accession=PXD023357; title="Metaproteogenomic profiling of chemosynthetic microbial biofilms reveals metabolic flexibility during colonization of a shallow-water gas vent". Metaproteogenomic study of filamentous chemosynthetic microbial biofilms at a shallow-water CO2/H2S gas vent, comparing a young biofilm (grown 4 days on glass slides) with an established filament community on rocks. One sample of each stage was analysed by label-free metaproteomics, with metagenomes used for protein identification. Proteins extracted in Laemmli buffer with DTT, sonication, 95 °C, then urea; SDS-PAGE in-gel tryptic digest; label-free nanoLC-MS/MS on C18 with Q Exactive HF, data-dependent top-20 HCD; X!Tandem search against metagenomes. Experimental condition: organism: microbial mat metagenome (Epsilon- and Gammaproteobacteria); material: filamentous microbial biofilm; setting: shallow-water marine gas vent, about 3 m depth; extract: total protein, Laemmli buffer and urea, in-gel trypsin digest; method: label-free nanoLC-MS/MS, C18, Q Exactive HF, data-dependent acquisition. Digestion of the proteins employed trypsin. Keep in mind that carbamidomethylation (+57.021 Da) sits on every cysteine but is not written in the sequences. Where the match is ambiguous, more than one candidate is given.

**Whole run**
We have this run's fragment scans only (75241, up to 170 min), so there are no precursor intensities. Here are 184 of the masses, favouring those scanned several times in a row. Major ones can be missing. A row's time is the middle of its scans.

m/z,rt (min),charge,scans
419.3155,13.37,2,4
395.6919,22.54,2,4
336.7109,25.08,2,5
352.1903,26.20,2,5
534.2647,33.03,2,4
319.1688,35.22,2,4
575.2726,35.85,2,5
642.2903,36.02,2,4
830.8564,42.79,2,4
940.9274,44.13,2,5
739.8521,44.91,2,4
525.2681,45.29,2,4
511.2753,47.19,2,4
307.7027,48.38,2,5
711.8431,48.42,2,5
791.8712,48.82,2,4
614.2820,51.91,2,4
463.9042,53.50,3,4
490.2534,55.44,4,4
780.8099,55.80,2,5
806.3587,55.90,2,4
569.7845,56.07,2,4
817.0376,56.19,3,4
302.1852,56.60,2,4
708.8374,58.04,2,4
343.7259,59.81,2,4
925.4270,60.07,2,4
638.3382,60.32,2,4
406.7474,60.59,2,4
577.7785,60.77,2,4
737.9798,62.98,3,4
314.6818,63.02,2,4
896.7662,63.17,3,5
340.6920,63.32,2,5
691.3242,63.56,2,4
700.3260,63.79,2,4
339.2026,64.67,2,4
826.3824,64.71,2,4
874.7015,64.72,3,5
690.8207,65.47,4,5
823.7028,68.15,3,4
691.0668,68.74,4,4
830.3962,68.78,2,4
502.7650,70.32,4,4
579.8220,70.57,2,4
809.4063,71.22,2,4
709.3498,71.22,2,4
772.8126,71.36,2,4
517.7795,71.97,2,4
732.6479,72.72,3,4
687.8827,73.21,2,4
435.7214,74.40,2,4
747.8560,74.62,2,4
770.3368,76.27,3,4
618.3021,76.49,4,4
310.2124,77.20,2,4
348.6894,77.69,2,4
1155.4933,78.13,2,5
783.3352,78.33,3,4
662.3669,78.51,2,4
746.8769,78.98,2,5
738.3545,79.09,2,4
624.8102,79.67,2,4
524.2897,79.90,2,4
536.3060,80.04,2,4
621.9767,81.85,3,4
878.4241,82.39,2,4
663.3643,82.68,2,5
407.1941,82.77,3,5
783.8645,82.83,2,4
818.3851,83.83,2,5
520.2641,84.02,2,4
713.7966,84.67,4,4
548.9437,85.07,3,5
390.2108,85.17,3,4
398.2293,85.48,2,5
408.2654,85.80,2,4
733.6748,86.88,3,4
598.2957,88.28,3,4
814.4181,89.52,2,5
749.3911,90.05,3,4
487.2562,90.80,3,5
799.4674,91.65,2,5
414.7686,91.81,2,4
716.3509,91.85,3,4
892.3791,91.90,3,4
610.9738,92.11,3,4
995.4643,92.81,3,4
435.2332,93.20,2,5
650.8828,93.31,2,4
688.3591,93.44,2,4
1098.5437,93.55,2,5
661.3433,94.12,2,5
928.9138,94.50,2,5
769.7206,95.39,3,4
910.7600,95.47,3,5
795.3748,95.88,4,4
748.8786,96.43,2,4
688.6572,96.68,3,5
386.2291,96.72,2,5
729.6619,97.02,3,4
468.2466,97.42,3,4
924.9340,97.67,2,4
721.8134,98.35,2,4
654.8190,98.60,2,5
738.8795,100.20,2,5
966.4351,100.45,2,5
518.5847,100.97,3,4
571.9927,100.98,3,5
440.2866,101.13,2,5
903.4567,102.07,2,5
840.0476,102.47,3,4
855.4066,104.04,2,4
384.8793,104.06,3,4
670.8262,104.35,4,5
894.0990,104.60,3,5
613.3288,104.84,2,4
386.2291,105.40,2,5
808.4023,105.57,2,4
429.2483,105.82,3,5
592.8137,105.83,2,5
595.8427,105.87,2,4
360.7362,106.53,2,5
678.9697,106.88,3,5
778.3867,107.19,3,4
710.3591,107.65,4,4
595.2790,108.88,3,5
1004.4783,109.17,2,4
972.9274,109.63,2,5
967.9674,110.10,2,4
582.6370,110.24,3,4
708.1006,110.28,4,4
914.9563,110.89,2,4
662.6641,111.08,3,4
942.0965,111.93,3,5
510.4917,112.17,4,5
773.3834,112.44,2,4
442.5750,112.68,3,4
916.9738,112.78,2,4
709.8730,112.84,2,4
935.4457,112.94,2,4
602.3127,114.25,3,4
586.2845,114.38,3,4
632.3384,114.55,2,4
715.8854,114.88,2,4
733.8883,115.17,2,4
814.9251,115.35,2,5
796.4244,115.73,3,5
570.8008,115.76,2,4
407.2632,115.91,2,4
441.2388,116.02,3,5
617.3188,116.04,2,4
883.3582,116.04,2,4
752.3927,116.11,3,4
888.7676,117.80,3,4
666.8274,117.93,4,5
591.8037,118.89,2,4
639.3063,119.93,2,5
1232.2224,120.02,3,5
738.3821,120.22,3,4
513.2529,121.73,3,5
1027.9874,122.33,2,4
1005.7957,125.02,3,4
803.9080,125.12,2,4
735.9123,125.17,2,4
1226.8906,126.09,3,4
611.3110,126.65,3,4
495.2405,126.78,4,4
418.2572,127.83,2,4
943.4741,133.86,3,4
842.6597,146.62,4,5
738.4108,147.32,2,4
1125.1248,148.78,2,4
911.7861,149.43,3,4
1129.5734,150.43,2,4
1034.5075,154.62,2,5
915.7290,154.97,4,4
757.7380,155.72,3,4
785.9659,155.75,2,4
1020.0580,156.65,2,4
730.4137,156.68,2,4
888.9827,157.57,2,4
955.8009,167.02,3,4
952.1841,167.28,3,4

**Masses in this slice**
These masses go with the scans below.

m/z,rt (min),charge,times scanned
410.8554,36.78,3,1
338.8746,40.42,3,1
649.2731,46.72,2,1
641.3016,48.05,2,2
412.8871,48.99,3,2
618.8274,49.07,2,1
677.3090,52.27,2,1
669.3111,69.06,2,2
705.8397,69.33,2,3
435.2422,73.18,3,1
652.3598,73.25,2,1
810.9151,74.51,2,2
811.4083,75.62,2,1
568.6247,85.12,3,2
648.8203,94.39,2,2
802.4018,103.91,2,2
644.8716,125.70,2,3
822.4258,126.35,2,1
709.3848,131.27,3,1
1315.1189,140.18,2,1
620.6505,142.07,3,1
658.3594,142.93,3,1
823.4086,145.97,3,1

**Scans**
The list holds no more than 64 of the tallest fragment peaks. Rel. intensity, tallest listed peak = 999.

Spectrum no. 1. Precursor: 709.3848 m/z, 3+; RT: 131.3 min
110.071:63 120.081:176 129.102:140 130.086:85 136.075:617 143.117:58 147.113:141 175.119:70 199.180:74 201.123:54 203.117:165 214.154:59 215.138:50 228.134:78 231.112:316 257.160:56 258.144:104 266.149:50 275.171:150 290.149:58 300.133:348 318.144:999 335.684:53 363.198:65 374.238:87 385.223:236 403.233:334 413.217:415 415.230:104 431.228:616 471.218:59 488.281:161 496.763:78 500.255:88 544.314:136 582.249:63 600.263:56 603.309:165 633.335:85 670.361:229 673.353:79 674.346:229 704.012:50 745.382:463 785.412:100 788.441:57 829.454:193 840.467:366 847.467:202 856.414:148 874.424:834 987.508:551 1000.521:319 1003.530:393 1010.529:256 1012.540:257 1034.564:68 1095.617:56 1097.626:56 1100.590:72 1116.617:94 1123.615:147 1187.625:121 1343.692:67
Peak annotations:
| m/z | ion |
|---|---|
| 110.071 | Imm-H |
| 136.075 | Imm-Y |
| 175.119 | y(1) |
| 228.134 | int. GIG |
| 335.684 | y(6) 2+ |
| 363.198 | y(3) |
| 415.230 | b(7)-H2O 2+ |
| 496.763 | b(8)-H2O 2+ |
| 500.255 | y(4) |
| 633.335 | b(5) |
| 670.361 | y(6) |
| 829.454 | b(7)-H2O |
| 840.467 | y(8) |
| 847.467 | b(7) |
| 1003.530 | y(9) |
| 1010.529 | b(8) |
| 1095.617 | a(9) |
| 1116.617 | y(10) |
| 1123.615 | b(9) |
| 1343.692 | b(11) |
Assignment: RIEYALTYIYGIGLHTSR [99%]

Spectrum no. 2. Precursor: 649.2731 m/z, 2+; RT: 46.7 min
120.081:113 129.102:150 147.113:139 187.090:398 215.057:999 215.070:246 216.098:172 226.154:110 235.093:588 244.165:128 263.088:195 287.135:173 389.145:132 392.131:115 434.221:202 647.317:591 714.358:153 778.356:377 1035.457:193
Peak annotations:
| m/z | ion |
|---|---|
| 129.102 | y(1)-H2O |
| 147.113 | y(1) |
| 226.154 | y(2)-H2O |
| 235.093 | a(2) |
| 244.165 | y(2) |
| 263.088 | b(2) |
| 287.135 | y(5)-NH3 2+ |
| 389.145 | int. MEQ |
| 392.131 | b(3) |
| 647.317 | y(6) |
| 714.358 | y(7)-CH4SO |
| 778.356 | y(7) |
| 1035.457 | y(9) |
Assignment: MMEQMGQAM[+15.9949]PK [98%]

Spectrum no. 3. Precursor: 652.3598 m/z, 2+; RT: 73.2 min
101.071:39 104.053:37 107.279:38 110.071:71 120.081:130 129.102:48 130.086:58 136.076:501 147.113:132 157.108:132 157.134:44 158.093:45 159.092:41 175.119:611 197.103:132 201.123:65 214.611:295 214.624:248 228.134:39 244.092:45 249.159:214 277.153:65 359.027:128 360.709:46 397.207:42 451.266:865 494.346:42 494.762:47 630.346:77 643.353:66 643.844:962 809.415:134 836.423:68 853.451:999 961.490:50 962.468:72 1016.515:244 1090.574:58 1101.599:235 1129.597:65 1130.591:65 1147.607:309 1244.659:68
Peak annotations:
| m/z | ion |
|---|---|
| 136.076 | Imm-Y |
| 157.108 | y(1)-H2O |
| 158.093 | y(1)-NH3 |
| 175.119 | y(1) |
| 197.103 | b(2)-NH3 |
| 249.159 | int. YI-CO |
| 277.153 | int. YI |
| 360.709 | b(8)-H2O 2+ |
| 451.266 | y(3) |
| 643.353 | parent-H2O 2+ |
| 643.844 | parent-NH3 2+ |
| 809.415 | y(7) |
| 836.423 | b(9)-NH3 |
| 853.451 | b(9) |
| 1016.515 | b(10) |
| 1101.599 | a(11) |
| 1129.597 | b(11) |
| 1130.591 | y(11)-NH3 |
| 1147.607 | y(11) |
Assignment: RGPAIAATDYIR [99%]

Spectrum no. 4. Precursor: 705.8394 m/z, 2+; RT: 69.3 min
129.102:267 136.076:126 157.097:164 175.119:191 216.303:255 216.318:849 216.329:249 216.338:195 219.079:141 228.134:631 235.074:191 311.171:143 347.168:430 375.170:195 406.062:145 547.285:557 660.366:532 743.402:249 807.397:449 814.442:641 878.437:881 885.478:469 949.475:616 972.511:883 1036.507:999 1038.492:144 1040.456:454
Peak annotations:
| m/z | ion |
|---|---|
| 129.102 | a(2) |
| 157.097 | b(2) |
| 175.119 | y(1) |
| 219.079 | int. AM[+15.9949] |
| 228.134 | b(3) |
| 235.074 | int. M[+15.9949]S |
| 311.171 | b(4)-CH4SO |
| 347.168 | y(3) |
| 375.170 | b(4) |
| 547.285 | y(5) |
| 660.366 | y(6) |
| 743.402 | y(7)-CH4SO |
| 807.397 | y(7) |
| 814.442 | y(8)-CH4SO |
| 878.437 | y(8) |
| 885.478 | y(9)-CH4SO |
| 949.475 | y(9) |
| 972.511 | y(10)-CH4SO |
| 1036.507 | y(10) |
Assignment: VGAM[+15.9949]SAAM[+15.9949]LSLGDR [99%]

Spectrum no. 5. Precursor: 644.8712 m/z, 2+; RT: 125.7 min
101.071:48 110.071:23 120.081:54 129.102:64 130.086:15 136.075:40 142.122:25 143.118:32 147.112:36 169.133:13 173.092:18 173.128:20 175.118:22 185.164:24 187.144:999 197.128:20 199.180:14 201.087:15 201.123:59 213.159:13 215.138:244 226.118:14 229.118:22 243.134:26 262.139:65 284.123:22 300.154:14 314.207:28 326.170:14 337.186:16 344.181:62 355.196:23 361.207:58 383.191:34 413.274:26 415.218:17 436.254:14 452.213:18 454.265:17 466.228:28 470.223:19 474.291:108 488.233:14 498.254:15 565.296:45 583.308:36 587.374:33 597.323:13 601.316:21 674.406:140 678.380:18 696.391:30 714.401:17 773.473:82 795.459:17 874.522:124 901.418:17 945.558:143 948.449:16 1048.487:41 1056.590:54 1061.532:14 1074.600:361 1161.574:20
Peak annotations:
| m/z | ion |
|---|---|
| 129.102 | y(1)-H2O |
| 130.086 | y(1)-NH3 |
| 147.112 | y(1) |
| 173.092 | int. AT |
| 173.128 | int. TV-CO |
| 185.164 | int. LV-CO |
| 187.144 | a(2) |
| 197.128 | b(2)-H2O |
| 201.087 | int. EA |
| 201.123 | int. TV |
| 213.159 | int. LV |
| 215.138 | b(2) |
| 243.134 | int. IE |
| 262.139 | y(2) |
| 314.207 | int. SIL |
| 326.170 | b(3)-H2O |
| 344.181 | b(3) |
| 361.207 | y(3) |
| 413.274 | int. VSIL |
| 415.218 | b(4) |
| 474.291 | y(4) |
| 498.254 | b(5)-H2O |
| 587.374 | y(5) |
| 597.323 | b(6)-H2O |
| 674.406 | y(6) |
| 773.473 | y(7) |
| 874.522 | y(8) |
| 945.558 | y(9) |
| 1056.590 | y(10)-H2O |
| 1074.600 | y(10) |
Assignment: TIEATVSILVDK [99%]

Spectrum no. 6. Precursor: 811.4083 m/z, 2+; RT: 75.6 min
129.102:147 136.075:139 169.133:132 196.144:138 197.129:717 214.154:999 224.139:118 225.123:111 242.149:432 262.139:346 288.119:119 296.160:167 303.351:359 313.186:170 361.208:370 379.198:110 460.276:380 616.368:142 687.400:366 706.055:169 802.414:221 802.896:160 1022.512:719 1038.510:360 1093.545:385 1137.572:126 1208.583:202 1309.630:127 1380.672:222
Peak annotations:
| m/z | ion |
|---|---|
| 129.102 | y(1)-H2O |
| 136.075 | Imm-Y |
| 214.154 | a(2) |
| 224.139 | b(2)-H2O |
| 225.123 | b(2)-NH3 |
| 242.149 | b(2) |
| 262.139 | y(2) |
| 288.119 | int. ATN[+0.9840] |
| 296.160 | b(3)-NH3 |
| 313.186 | b(3) |
| 361.208 | y(3) |
| 460.276 | y(4) |
| 616.368 | y(6) |
| 687.400 | y(7) |
| 802.414 | parent-H2O 2+ |
| 802.896 | parent-NH3 2+ |
| 1022.512 | y(10) |
| 1093.545 | y(11) |
| 1208.583 | y(12) |
| 1309.630 | y(13) |
| 1380.672 | y(14) |
Assignment: QIATN[+0.9840]AGYDAGVVVDK [99%]

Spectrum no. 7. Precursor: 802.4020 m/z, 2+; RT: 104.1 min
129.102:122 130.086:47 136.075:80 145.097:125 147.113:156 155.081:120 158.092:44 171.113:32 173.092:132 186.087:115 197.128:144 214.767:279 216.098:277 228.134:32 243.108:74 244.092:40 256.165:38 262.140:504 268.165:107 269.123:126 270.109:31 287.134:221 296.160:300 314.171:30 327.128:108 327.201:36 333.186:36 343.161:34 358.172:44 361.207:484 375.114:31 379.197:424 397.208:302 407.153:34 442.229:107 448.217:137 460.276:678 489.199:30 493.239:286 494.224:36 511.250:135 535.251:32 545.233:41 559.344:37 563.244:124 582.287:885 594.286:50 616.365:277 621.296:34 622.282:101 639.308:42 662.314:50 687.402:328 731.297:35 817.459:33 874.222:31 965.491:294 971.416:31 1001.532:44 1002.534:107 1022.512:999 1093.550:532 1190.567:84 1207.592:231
Compared with scan 6, the neutral mass is about 18.01 Da lighter. Shared peaks include scan 6's y(2), y(3), y(4), y(6), y(7), y(10) and y(11).
Peak annotations:
| m/z | ion |
|---|---|
| 129.102 | y(1)-H2O |
| 130.086 | y(1)-NH3 |
| 136.075 | Imm-Y |
| 145.097 | int. AT-CO |
| 147.113 | y(1) |
| 155.081 | int. AT-H2O |
| 158.092 | int. NA-CO |
| 173.092 | int. AT |
| 186.087 | int. NA |
| 197.128 | a(2) |
| 216.098 | int. TN |
| 228.134 | int. AGV |
| 243.108 | int. NAG |
| 244.092 | int. DAG |
| 256.165 | int. GVV |
| 262.140 | y(2) |
| 268.165 | a(3) |
| 269.123 | int. ATN-H2O |
| 287.134 | int. ATN |
| 296.160 | b(3) |
| 314.171 | int. VVD |
| 327.201 | int. AGVV |
| 343.161 | int. DAGV |
| 358.172 | int. ATNA |
| 361.207 | y(3) |
| 379.197 | b(4)-H2O |
| 397.208 | b(4) |
| 407.153 | int. AGYD |
| 460.276 | y(4) |
| 493.239 | b(5)-H2O |
| 494.224 | b(5)-NH3 |
| 511.250 | b(5) |
| 559.344 | y(5) |
| 582.287 | b(6) |
| 616.365 | y(6) |
| 621.296 | b(7)-H2O |
| 622.282 | b(7)-NH3 |
| 639.308 | b(7) |
| 687.402 | y(7) |
| 965.491 | y(9) |
| 971.416 | b(10)-NH3 |
| 1022.512 | y(10) |
| 1093.550 | y(11) |
| 1190.567 | y(12)-NH3 |
| 1207.592 | y(12) |
Assignment: [-17.0265]-QIATNAGYDAGVVVDK [99%]

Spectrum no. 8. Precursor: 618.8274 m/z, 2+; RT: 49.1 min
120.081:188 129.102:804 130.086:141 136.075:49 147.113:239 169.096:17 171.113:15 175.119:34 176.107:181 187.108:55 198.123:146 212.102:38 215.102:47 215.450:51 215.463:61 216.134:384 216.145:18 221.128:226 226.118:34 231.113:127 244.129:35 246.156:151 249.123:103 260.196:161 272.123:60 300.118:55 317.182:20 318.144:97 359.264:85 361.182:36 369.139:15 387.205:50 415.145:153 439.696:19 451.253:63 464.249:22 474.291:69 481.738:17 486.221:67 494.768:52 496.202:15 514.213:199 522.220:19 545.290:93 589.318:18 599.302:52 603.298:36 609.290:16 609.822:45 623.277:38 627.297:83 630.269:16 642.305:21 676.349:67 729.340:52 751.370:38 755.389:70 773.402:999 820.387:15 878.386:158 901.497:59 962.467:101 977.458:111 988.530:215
Peak annotations:
| m/z | ion |
|---|---|
| 120.081 | Imm-F |
| 129.102 | y(1)-H2O |
| 130.086 | y(1)-NH3 |
| 147.113 | y(1) |
| 187.108 | int. DV-CO |
| 198.123 | int. SK-H2O |
| 215.102 | int. DV |
| 216.134 | int. SK |
| 221.128 | a(2) |
| 231.113 | b(2)-H2O |
| 249.123 | b(2) |
| 260.196 | y(2) |
| 300.118 | int. PSD |
| 317.182 | int. TSK |
| 318.144 | b(3)-H2O |
| 359.264 | y(3) |
| 387.205 | y(7) 2+ |
| 415.145 | int. PSDD |
| 439.696 | b(8) 2+ |
| 451.253 | y(8) 2+ |
| 464.249 | b(4) |
| 474.291 | y(4) |
| 494.768 | y(9) 2+ |
| 514.213 | int. PSDDV |
| 545.290 | y(10) 2+ |
| 589.318 | y(5) |
| 609.822 | parent-H2O 2+ |
| 627.297 | int. PSDDVL |
| 676.349 | y(6) |
| 755.389 | y(7)-H2O |
| 773.402 | y(7) |
| 878.386 | b(8) |
| 901.497 | y(8) |
| 977.458 | b(9) |
| 988.530 | y(9) |
Assignment: FTSKPSDDVLK [99%]

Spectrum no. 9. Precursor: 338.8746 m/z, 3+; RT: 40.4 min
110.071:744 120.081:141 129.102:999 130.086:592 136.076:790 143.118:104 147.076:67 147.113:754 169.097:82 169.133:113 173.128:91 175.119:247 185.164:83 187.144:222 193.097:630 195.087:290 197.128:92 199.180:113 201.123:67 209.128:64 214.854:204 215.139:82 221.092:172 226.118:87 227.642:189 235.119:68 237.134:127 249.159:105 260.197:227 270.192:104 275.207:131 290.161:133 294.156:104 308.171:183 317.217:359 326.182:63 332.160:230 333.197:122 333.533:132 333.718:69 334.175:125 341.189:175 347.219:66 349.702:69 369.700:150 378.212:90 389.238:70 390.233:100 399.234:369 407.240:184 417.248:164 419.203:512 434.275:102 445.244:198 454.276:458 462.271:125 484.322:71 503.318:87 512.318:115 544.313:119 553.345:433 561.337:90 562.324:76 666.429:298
Peak annotations:
| m/z | ion |
|---|---|
| 110.071 | Imm-H |
| 129.102 | y(1)-H2O |
| 130.086 | y(1)-NH3 |
| 136.076 | Imm-Y |
| 147.113 | y(1) |
| 169.097 | b(2)-NH3 |
| 193.097 | int. GY-CO |
| 195.087 | int. HG |
| 221.092 | int. GY |
| 227.642 | y(4) 2+ |
| 237.134 | int. VH |
| 260.197 | y(2) |
| 294.156 | int. VHG |
| 308.171 | int. HGI |
| 317.217 | y(3) |
| 332.160 | b(3)-NH3 |
| 333.197 | parent-NH3 3+ |
| 333.533 | parent-NH3 3+ isotope |
| 333.718 | y(6) 2+ |
| 334.175 | int. GYI |
| 341.189 | b(6)-NH3 2+ |
| 349.702 | b(6) 2+ |
| 369.700 | b(7)-NH3 2+ |
| 378.212 | b(7) 2+ |
| 407.240 | int. IVHG |
| 434.275 | a(4) |
| 445.244 | b(4)-NH3 |
| 454.276 | y(4) |
| 462.271 | b(4) |
| 544.313 | b(5)-NH3 |
| 553.345 | y(5) |
| 561.337 | b(5) |
| 666.429 | y(6) |
Assignment: KGYIVHGIK [99%]

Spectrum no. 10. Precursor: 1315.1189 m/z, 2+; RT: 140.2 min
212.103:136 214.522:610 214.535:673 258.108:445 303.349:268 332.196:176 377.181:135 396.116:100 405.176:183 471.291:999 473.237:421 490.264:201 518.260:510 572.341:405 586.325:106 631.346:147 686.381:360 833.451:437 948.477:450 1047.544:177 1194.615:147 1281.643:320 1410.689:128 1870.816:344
Peak annotations: nothing assigned
Assignment: no confident match

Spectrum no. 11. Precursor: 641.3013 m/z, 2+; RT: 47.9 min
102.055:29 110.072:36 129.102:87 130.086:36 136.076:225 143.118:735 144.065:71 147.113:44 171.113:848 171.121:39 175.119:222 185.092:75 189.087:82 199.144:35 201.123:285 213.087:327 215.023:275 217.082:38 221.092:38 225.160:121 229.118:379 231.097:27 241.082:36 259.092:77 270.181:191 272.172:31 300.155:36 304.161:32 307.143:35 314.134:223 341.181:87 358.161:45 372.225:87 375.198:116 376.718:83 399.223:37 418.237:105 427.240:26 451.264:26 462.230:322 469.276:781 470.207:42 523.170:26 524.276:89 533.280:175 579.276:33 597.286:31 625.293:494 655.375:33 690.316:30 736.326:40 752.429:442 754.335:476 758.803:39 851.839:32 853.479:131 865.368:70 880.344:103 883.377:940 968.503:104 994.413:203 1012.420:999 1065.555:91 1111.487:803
Peak annotations:
| m/z | ion |
|---|---|
| 102.055 | Imm-E |
| 136.076 | Imm-Y |
| 143.118 | a(2) |
| 171.113 | b(2) |
| 175.119 | y(1) |
| 199.144 | int. VV |
| 201.123 | int. VE-CO |
| 229.118 | int. VE |
| 231.097 | int. EE-CO |
| 241.082 | int. EE-H2O |
| 259.092 | int. EE |
| 270.181 | b(3) |
| 304.161 | y(2) |
| 358.161 | int. VEE |
| 375.198 | y(3) |
| 399.223 | b(4) |
| 462.230 | y(4) |
| 625.293 | y(5) |
| 736.326 | y(6)-H2O |
| 754.335 | y(6) |
| 865.368 | y(7)-H2O |
| 883.377 | y(7) |
| 994.413 | y(8)-H2O |
| 1012.420 | y(8) |
| 1111.487 | y(9) |
Assignment: AVVEEEYSAER [99%]
Probable co-eluting peptide: DTPDTPSVPPQK/2 at m/z 641.32, with y(1) 147.113, b(2) 217.082, b(3) 314.134, y(3) 372.225, y(4) 469.276, y(6) 655.375, y(7) 752.429, y(8) 853.479, y(9) 968.503, y(10) 1065.555

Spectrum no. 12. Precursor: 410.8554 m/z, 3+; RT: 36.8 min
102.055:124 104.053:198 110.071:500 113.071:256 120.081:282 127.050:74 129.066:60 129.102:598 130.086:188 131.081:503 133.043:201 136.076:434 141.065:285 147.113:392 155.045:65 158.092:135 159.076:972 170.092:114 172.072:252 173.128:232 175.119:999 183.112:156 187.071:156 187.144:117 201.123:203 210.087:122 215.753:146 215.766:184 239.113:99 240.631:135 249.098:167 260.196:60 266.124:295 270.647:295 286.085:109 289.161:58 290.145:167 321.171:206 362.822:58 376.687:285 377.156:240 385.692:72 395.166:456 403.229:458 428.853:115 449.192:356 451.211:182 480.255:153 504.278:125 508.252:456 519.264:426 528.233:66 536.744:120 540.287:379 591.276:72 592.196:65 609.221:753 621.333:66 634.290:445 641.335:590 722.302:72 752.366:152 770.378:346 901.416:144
Peak annotations:
| m/z | ion |
|---|---|
| 102.055 | Imm-E |
| 110.071 | Imm-H |
| 133.043 | Imm-C(cam) |
| 158.092 | y(1)-NH3 |
| 175.119 | y(1) |
| 249.098 | b(2)-NH3 |
| 266.124 | b(2) |
| 289.161 | y(2) |
| 377.156 | b(3)-H2O |
| 395.166 | b(3) |
| 449.192 | y(3) |
| 480.255 | a(4) |
| 508.252 | b(4) |
| 592.196 | y(4)-NH3 |
| 609.221 | y(4) |
| 621.333 | b(5) |
| 722.302 | y(5) |
Assignment: HQEILCCNR picked at isotope +1 [99%]

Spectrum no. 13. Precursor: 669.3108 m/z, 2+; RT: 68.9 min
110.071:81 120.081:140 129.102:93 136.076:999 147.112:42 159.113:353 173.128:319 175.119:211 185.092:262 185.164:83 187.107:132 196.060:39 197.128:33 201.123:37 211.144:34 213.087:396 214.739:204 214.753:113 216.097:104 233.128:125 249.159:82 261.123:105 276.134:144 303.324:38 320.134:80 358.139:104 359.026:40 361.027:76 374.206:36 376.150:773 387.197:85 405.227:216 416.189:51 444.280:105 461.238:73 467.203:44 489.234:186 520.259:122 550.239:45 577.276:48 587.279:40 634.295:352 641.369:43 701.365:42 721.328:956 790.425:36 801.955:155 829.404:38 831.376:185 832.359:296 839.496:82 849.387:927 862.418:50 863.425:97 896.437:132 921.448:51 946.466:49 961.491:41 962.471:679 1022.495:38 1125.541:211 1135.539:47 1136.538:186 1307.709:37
Peak annotations:
| m/z | ion |
|---|---|
| 136.076 | Imm-Y |
| 175.119 | y(1) |
| 185.092 | a(2) |
| 213.087 | b(2) |
| 216.097 | int. QS |
| 233.128 | int. PY-CO |
| 261.123 | int. PY |
| 358.139 | b(3)-H2O |
| 374.206 | int. PYL |
| 376.150 | b(3) |
| 405.227 | y(3) |
| 416.189 | y(8)-H2O 2+ |
| 461.238 | a(4) |
| 489.234 | b(4) |
| 520.259 | y(4) |
| 577.276 | y(5) |
| 634.295 | y(6) |
| 721.328 | y(7) |
| 831.376 | y(8)-H2O |
| 832.359 | y(8)-NH3 |
| 849.387 | y(8) |
| 962.471 | y(9) |
| 1125.541 | y(10) |
Assignment: DPYLQSGGDMVR [99%]

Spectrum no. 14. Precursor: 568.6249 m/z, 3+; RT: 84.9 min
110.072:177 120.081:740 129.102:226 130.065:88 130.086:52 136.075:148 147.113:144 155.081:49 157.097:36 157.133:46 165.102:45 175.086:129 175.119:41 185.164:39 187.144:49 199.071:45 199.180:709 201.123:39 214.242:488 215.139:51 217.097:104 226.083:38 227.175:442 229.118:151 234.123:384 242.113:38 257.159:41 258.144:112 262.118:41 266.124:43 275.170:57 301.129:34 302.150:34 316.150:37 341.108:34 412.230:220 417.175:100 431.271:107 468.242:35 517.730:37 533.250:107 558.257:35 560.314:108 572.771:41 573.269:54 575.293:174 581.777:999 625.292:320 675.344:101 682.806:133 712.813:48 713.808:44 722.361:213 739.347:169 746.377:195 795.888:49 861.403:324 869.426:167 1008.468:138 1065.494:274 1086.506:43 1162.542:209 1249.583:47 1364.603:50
Peak annotations:
| m/z | ion |
|---|---|
| 120.081 | Imm-F |
| 129.102 | y(1)-H2O |
| 130.086 | y(1)-NH3 |
| 147.113 | y(1) |
| 155.081 | int. PG |
| 199.180 | a(2) |
| 201.123 | int. ID-CO |
| 227.175 | b(2) |
| 229.118 | int. ID |
| 242.113 | int. SPG |
| 302.150 | int. PGF |
| 316.150 | int. IDS |
| 417.175 | int. PGFD |
| 431.271 | y(3) |
| 533.250 | y(9) 2+ |
| 560.314 | y(4) |
| 572.771 | y(10)-H2O 2+ |
| 573.269 | y(10)-NH3 2+ |
| 581.777 | y(10) 2+ |
| 625.292 | y(11) 2+ |
| 675.344 | y(5) |
| 682.806 | y(12) 2+ |
| 739.347 | y(13) 2+ |
| 746.377 | y(6) |
| 795.888 | y(14) 2+ |
| 861.403 | y(7) |
| 1008.468 | y(8) |
| 1065.494 | y(9) |
| 1162.542 | y(10) |
| 1249.583 | y(11) |
| 1364.603 | y(12) |
Assignment: ILIDSPGFDADEQRK [85%]; alternatively ILIDSPGFDADERQK [15%]
The peaks leave doubt about the order of one residue pair.

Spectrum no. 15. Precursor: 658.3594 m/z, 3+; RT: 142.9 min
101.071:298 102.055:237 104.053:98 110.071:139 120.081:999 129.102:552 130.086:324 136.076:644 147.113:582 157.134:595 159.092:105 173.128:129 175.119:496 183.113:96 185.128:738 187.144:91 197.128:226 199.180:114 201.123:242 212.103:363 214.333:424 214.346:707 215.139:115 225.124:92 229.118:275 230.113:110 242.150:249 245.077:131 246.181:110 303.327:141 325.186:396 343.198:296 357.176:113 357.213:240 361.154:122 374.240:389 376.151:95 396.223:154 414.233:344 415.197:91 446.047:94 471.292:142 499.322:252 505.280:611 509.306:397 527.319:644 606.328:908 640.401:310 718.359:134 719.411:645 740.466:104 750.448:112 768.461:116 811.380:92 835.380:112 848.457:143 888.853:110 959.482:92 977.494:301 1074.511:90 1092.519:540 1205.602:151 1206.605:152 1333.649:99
Peak annotations:
| m/z | ion |
|---|---|
| 101.071 | Imm-Q |
| 102.055 | Imm-E |
| 104.053 | Imm-M |
| 129.102 | y(1)-H2O |
| 130.086 | y(1)-NH3 |
| 147.113 | y(1) |
| 157.134 | a(2) |
| 185.128 | b(2) |
| 187.144 | int. LT-CO |
| 197.128 | int. LT-H2O |
| 201.123 | int. LD-CO |
| 212.103 | int. GTA-H2O |
| 215.139 | int. LT |
| 229.118 | int. LD |
| 230.113 | int. GTA |
| 242.150 | int. IQ |
| 245.077 | int. DE |
| 246.181 | y(2) |
| 343.198 | int. AIGT |
| 357.176 | int. QLD |
| 357.213 | y(3)-NH3 |
| 361.154 | int. TMQ |
| 374.240 | y(3) |
| 414.233 | int. TAIQ |
| 499.322 | a(6) |
| 505.280 | y(4) |
| 509.306 | b(6)-H2O |
| 527.319 | b(6) |
| 606.328 | y(5) |
| 640.401 | b(7) |
| 719.411 | y(6) |
| 740.466 | a(8) |
| 750.448 | b(8)-H2O |
| 768.461 | b(8) |
| 848.457 | y(7) |
| 959.482 | y(8)-H2O |
| 977.494 | y(8) |
| 1074.511 | y(9)-H2O |
| 1092.519 | y(9) |
| 1205.602 | y(10) |
| 1206.605 | y(10) isotope |
Assignment: IAIGTAIQLDEELTMQVK [99%]

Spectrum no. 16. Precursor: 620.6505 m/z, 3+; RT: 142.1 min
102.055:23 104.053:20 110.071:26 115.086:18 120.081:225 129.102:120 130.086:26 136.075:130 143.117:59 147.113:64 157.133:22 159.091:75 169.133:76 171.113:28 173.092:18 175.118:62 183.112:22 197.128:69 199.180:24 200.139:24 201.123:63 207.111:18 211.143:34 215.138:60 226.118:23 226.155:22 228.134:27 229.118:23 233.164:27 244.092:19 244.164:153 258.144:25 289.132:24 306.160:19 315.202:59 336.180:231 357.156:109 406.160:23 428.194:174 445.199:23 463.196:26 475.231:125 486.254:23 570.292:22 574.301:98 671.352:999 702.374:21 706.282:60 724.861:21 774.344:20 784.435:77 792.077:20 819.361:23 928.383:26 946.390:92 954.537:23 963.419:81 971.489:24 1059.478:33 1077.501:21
Peak annotations:
| m/z | ion |
|---|---|
| 102.055 | Imm-E |
| 120.081 | Imm-F |
| 129.102 | y(1)-H2O |
| 130.086 | y(1)-NH3 |
| 143.117 | int. GL-CO |
| 147.113 | y(1) |
| 159.091 | Imm-W |
| 169.133 | int. PV-CO |
| 171.113 | int. GL |
| 183.112 | int. LS-H2O |
| 197.128 | int. PV |
| 200.139 | int. NL-CO |
| 201.123 | int. LS |
| 211.143 | int. IP |
| 226.155 | y(2)-H2O |
| 228.134 | int. NL |
| 244.092 | int. EN |
| 244.164 | y(2) |
| 258.144 | int. LSG |
| 306.160 | a(2) |
| 315.202 | y(3) |
| 336.180 | y(6) 2+ |
| 357.156 | int. PVC |
| 406.160 | int. FEE |
| 428.194 | int. PVCA |
| 463.196 | b(3) |
| 475.231 | y(4) |
| 574.301 | y(5) |
| 671.352 | y(6) |
| 706.282 | b(5) |
| 784.435 | y(7) |
| 819.361 | b(6) |
| 946.390 | b(8)-NH3 |
| 954.537 | y(9) |
| 963.419 | b(8) |
| 1059.478 | b(9)-NH3 |
Assignment: WFEENLSGLIPVCAPK [99%]

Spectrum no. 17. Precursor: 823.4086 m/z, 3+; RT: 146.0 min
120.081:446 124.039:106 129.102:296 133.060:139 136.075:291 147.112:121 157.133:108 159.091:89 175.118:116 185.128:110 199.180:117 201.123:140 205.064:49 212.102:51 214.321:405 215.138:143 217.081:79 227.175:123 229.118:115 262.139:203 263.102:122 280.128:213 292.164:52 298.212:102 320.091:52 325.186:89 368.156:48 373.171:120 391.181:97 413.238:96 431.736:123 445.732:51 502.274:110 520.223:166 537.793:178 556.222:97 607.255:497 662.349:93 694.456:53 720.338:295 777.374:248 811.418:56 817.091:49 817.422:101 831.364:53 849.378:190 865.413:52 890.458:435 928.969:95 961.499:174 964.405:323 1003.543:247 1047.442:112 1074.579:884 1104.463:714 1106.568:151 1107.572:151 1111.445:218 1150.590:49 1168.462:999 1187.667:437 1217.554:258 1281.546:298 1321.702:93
Peak annotations: nothing assigned
Assignment: not identified

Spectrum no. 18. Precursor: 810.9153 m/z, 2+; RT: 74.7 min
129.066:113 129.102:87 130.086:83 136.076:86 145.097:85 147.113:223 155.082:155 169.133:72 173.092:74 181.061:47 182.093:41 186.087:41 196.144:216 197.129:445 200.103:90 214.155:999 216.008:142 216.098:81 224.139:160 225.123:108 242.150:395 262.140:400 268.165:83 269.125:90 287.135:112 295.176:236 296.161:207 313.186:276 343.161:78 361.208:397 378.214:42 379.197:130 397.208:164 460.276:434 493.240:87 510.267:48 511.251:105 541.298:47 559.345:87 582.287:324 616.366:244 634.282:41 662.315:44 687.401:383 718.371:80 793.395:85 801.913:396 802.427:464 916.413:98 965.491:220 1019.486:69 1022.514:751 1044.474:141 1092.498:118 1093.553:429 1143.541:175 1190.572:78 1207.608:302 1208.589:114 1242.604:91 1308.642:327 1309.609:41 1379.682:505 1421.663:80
Compared with scan 6, the neutral mass is about 0.99 Da lighter. Recurring here: that scan's b(3), y(2), y(3), y(4), y(6), y(7), y(10) and y(11). Shifted by that mass: scan 6's y(13) to 1308.642, y(14) to 1379.682.
Peak annotations:
| m/z | ion |
|---|---|
| 129.066 | int. AG |
| 129.102 | y(1)-H2O |
| 130.086 | y(1)-NH3 |
| 136.076 | Imm-Y |
| 145.097 | int. AT-CO |
| 147.113 | y(1) |
| 155.082 | int. AT-H2O |
| 173.092 | int. AT |
| 186.087 | int. NA |
| 214.155 | a(2) |
| 216.098 | int. TN |
| 224.139 | b(2)-H2O |
| 225.123 | b(2)-NH3 |
| 242.150 | b(2) |
| 262.140 | y(2) |
| 269.125 | int. ATN-H2O |
| 287.135 | int. ATN |
| 295.176 | b(3)-H2O |
| 296.161 | b(3)-NH3 |
| 313.186 | b(3) |
| 343.161 | int. DAGV |
| 361.208 | y(3) |
| 397.208 | b(4)-NH3 |
| 460.276 | y(4) |
| 510.267 | b(5)-H2O |
| 511.251 | b(5)-NH3 |
| 559.345 | y(5) |
| 582.287 | b(6)-NH3 |
| 616.366 | y(6) |
| 687.401 | y(7) |
| 801.913 | parent-H2O 2+ |
| 802.427 | y(8) |
| 916.413 | b(9)-H2O |
| 965.491 | y(9) |
| 1022.514 | y(10) |
| 1044.474 | b(11)-H2O |
| 1093.553 | y(11) |
| 1143.541 | b(12)-H2O |
| 1190.572 | y(12)-NH3 |
| 1242.604 | b(13)-H2O |
| 1308.642 | y(13) |
| 1379.682 | y(14) |
Assignment: QIATNAGYDAGVVVDK [99%]

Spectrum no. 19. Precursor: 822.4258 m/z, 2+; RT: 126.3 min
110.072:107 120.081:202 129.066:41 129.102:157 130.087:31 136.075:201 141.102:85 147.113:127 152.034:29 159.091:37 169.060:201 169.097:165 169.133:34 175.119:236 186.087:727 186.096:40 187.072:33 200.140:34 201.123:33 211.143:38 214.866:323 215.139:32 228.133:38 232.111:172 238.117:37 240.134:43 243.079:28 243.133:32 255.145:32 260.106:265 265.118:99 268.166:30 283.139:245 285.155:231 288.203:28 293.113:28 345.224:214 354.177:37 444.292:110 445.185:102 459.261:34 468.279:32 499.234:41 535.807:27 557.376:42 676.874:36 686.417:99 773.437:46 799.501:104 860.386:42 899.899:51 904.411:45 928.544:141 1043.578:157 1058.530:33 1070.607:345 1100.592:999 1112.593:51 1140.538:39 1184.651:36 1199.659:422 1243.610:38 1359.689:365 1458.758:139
Peak annotations: nothing assigned
Assignment: no peptide assigned

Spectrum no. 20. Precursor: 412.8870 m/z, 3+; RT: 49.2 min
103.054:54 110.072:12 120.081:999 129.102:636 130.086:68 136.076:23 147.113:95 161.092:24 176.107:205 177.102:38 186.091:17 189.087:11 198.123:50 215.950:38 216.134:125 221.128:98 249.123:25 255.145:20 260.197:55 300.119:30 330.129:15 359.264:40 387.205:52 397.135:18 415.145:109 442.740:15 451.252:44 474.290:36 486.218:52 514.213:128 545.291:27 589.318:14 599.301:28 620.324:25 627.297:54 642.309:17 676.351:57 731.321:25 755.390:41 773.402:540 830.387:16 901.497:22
The same neutral mass as scan 8, in a different charge state and at about the same time. The peaks in common include that scan's y(4), y(5), y(6), y(7), y(7) 2+, y(8), y(8) 2+ and y(10) 2+.
Peak annotations:
| m/z | ion |
|---|---|
| 120.081 | Imm-F |
| 129.102 | y(1)-H2O |
| 130.086 | y(1)-NH3 |
| 147.113 | y(1) |
| 161.092 | int. TS-CO |
| 189.087 | int. TS |
| 198.123 | int. SK-H2O |
| 216.134 | int. SK |
| 221.128 | a(2) |
| 249.123 | b(2) |
| 260.197 | y(2) |
| 300.119 | int. PSD |
| 330.129 | int. DDV |
| 359.264 | y(3) |
| 387.205 | y(7) 2+ |
| 415.145 | int. PSDD |
| 442.740 | y(8)-NH3 2+ |
| 451.252 | y(8) 2+ |
| 474.290 | y(4) |
| 514.213 | int. PSDDV |
| 545.291 | y(10) 2+ |
| 589.318 | y(5) |
| 627.297 | int. PSDDVL |
| 676.351 | y(6) |
| 755.390 | y(7)-H2O |
| 773.402 | y(7) |
| 901.497 | y(8) |
Assignment: FTSKPSDDVLK [99%]

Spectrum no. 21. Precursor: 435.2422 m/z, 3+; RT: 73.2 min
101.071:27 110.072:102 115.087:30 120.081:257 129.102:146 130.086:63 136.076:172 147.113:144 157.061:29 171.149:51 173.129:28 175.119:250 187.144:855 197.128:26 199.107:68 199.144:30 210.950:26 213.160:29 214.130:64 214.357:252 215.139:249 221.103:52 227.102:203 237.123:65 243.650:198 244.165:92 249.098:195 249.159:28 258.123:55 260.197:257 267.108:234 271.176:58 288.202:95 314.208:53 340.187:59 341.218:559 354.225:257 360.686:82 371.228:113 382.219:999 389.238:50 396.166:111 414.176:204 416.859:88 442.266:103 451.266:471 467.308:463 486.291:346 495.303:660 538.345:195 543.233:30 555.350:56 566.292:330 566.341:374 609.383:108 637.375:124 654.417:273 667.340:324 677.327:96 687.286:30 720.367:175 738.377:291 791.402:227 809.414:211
The same neutral mass as scan 3, at another charge and at about the same time. Shared peaks include that scan's y(1), y(3) and y(7).
Peak annotations:
| m/z | ion |
|---|---|
| 136.076 | Imm-Y |
| 175.119 | y(1) |
| 214.130 | b(2) |
| 271.176 | y(2)-NH3 |
| 288.202 | y(2) |
| 354.225 | a(4) |
| 360.686 | y(6)-H2O 2+ |
| 382.219 | b(4) |
| 451.266 | y(3) |
| 467.308 | a(5) |
| 495.303 | b(5) |
| 538.345 | a(6) |
| 566.292 | y(4) |
| 566.341 | b(6) |
| 609.383 | a(7) |
| 637.375 | b(7) |
| 667.340 | y(5) |
| 720.367 | y(6)-H2O |
| 738.377 | y(6) |
| 791.402 | y(7)-H2O |
| 809.414 | y(7) |
Assignment: RGPAIAATDYIR [99%]

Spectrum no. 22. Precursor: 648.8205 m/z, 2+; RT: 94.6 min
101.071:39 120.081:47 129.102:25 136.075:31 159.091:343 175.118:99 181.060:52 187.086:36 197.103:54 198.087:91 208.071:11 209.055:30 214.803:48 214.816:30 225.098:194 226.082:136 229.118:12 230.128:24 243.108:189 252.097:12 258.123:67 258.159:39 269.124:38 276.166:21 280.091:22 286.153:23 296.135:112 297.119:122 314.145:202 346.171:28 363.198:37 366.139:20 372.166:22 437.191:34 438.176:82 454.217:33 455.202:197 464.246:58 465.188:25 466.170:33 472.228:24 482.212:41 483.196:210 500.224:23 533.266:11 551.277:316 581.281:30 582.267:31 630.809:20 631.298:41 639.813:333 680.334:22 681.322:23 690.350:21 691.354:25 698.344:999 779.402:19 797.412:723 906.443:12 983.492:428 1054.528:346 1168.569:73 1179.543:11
Peak annotations:
| m/z | ion |
|---|---|
| 101.071 | a(1) |
| 120.081 | Imm-F |
| 159.091 | Imm-W |
| 175.118 | y(1) |
| 225.098 | b(2)-H2O |
| 226.082 | b(2)-NH3 |
| 230.128 | int. AW-CO |
| 243.108 | b(2) |
| 258.123 | int. AW |
| 276.166 | y(2) |
| 286.153 | a(3) |
| 296.135 | b(3)-H2O |
| 297.119 | b(3)-NH3 |
| 314.145 | b(3) |
| 346.171 | y(3)-NH3 |
| 363.198 | y(3) |
| 372.166 | int. NAW |
| 464.246 | y(4) |
| 472.228 | a(4) |
| 482.212 | b(4)-H2O |
| 483.196 | b(4)-NH3 |
| 500.224 | b(4) |
| 533.266 | y(5)-H2O |
| 551.277 | y(5) |
| 581.281 | b(5)-H2O |
| 582.267 | b(5)-NH3 |
| 639.813 | parent-H2O 2+ |
| 680.334 | y(6)-H2O |
| 681.322 | y(6)-NH3 |
| 698.344 | y(6) |
| 779.402 | y(7)-H2O |
| 797.412 | y(7) |
| 983.492 | y(8) |
| 1054.528 | y(9) |
| 1168.569 | y(10) |
Assignment: QNAWVFSTSTR [99%]

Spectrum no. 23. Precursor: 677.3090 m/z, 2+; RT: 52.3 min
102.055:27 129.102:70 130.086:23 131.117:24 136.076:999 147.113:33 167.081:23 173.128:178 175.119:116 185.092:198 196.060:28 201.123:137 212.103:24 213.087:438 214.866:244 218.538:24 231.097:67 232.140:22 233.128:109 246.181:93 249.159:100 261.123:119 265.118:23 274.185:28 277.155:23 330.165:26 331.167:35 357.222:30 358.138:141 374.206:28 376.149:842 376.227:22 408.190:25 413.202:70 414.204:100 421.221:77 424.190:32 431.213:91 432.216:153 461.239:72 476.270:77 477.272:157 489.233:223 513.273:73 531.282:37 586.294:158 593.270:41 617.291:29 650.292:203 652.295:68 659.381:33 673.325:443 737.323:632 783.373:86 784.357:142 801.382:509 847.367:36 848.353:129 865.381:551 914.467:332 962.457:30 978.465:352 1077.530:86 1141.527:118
Against scan 13, this peptide measures about 16.00 Da heavier. Recurring here: that scan's b(2), b(3), b(4) and y(1). Shifted by that mass: scan 13's y(3) to 421.221, y(5) to 593.270, y(6) to 650.292, y(7) to 737.323, y(8) to 865.381.
Peak annotations:
| m/z | ion |
|---|---|
| 136.076 | Imm-Y |
| 175.119 | y(1) |
| 185.092 | a(2) |
| 213.087 | b(2) |
| 233.128 | int. PY-CO |
| 249.159 | int. YL-CO |
| 261.123 | int. PY |
| 274.185 | y(2) |
| 277.155 | int. YL |
| 357.222 | y(3)-CH4SO |
| 358.138 | b(3)-H2O |
| 374.206 | int. PYL |
| 376.149 | b(3) |
| 421.221 | y(3) |
| 424.190 | y(8)-H2O 2+ |
| 461.239 | a(4) |
| 489.233 | b(4) |
| 586.294 | y(6)-CH4SO |
| 593.270 | y(5) |
| 617.291 | b(5) |
| 650.292 | y(6) |
| 673.325 | y(7)-CH4SO |
| 737.323 | y(7) |
| 801.382 | y(8)-CH4SO |
| 847.367 | y(8)-H2O |
| 848.353 | y(8)-NH3 |
| 865.381 | y(8) |
| 914.467 | y(9)-CH4SO |
| 978.465 | y(9) |
| 1077.530 | y(10)-CH4SO |
| 1141.527 | y(10) |
Assignment: DPYLQSGGDM[+15.9949]VR [99%]

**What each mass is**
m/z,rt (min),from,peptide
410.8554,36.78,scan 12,HQEILCCNR picked at isotope +1
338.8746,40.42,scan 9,KGYIVHGIK
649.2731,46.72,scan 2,MMEQMGQAM[+15.9949]PK
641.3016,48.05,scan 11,AVVEEEYSAER
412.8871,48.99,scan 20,FTSKPSDDVLK
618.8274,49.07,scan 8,FTSKPSDDVLK
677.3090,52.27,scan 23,DPYLQSGGDM[+15.9949]VR
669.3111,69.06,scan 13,DPYLQSGGDMVR
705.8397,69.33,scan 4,VGAM[+15.9949]SAAM[+15.9949]LSLGDR
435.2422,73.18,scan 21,RGPAIAATDYIR
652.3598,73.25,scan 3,RGPAIAATDYIR
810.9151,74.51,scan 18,QIATNAGYDAGVVVDK
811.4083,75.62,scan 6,QIATN[+0.9840]AGYDAGVVVDK
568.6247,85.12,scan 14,ILIDSPGFDADEQRK
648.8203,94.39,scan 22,QNAWVFSTSTR
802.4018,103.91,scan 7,[-17.0265]-QIATNAGYDAGVVVDK
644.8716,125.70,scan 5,TIEATVSILVDK
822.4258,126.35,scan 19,not assigned
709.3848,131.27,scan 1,RIEYALTYIYGIGLHTSR
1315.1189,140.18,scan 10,not assigned
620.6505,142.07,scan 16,WFEENLSGLIPVCAPK
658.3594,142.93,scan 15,IAIGTAIQLDEELTMQVK
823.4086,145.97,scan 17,not assigned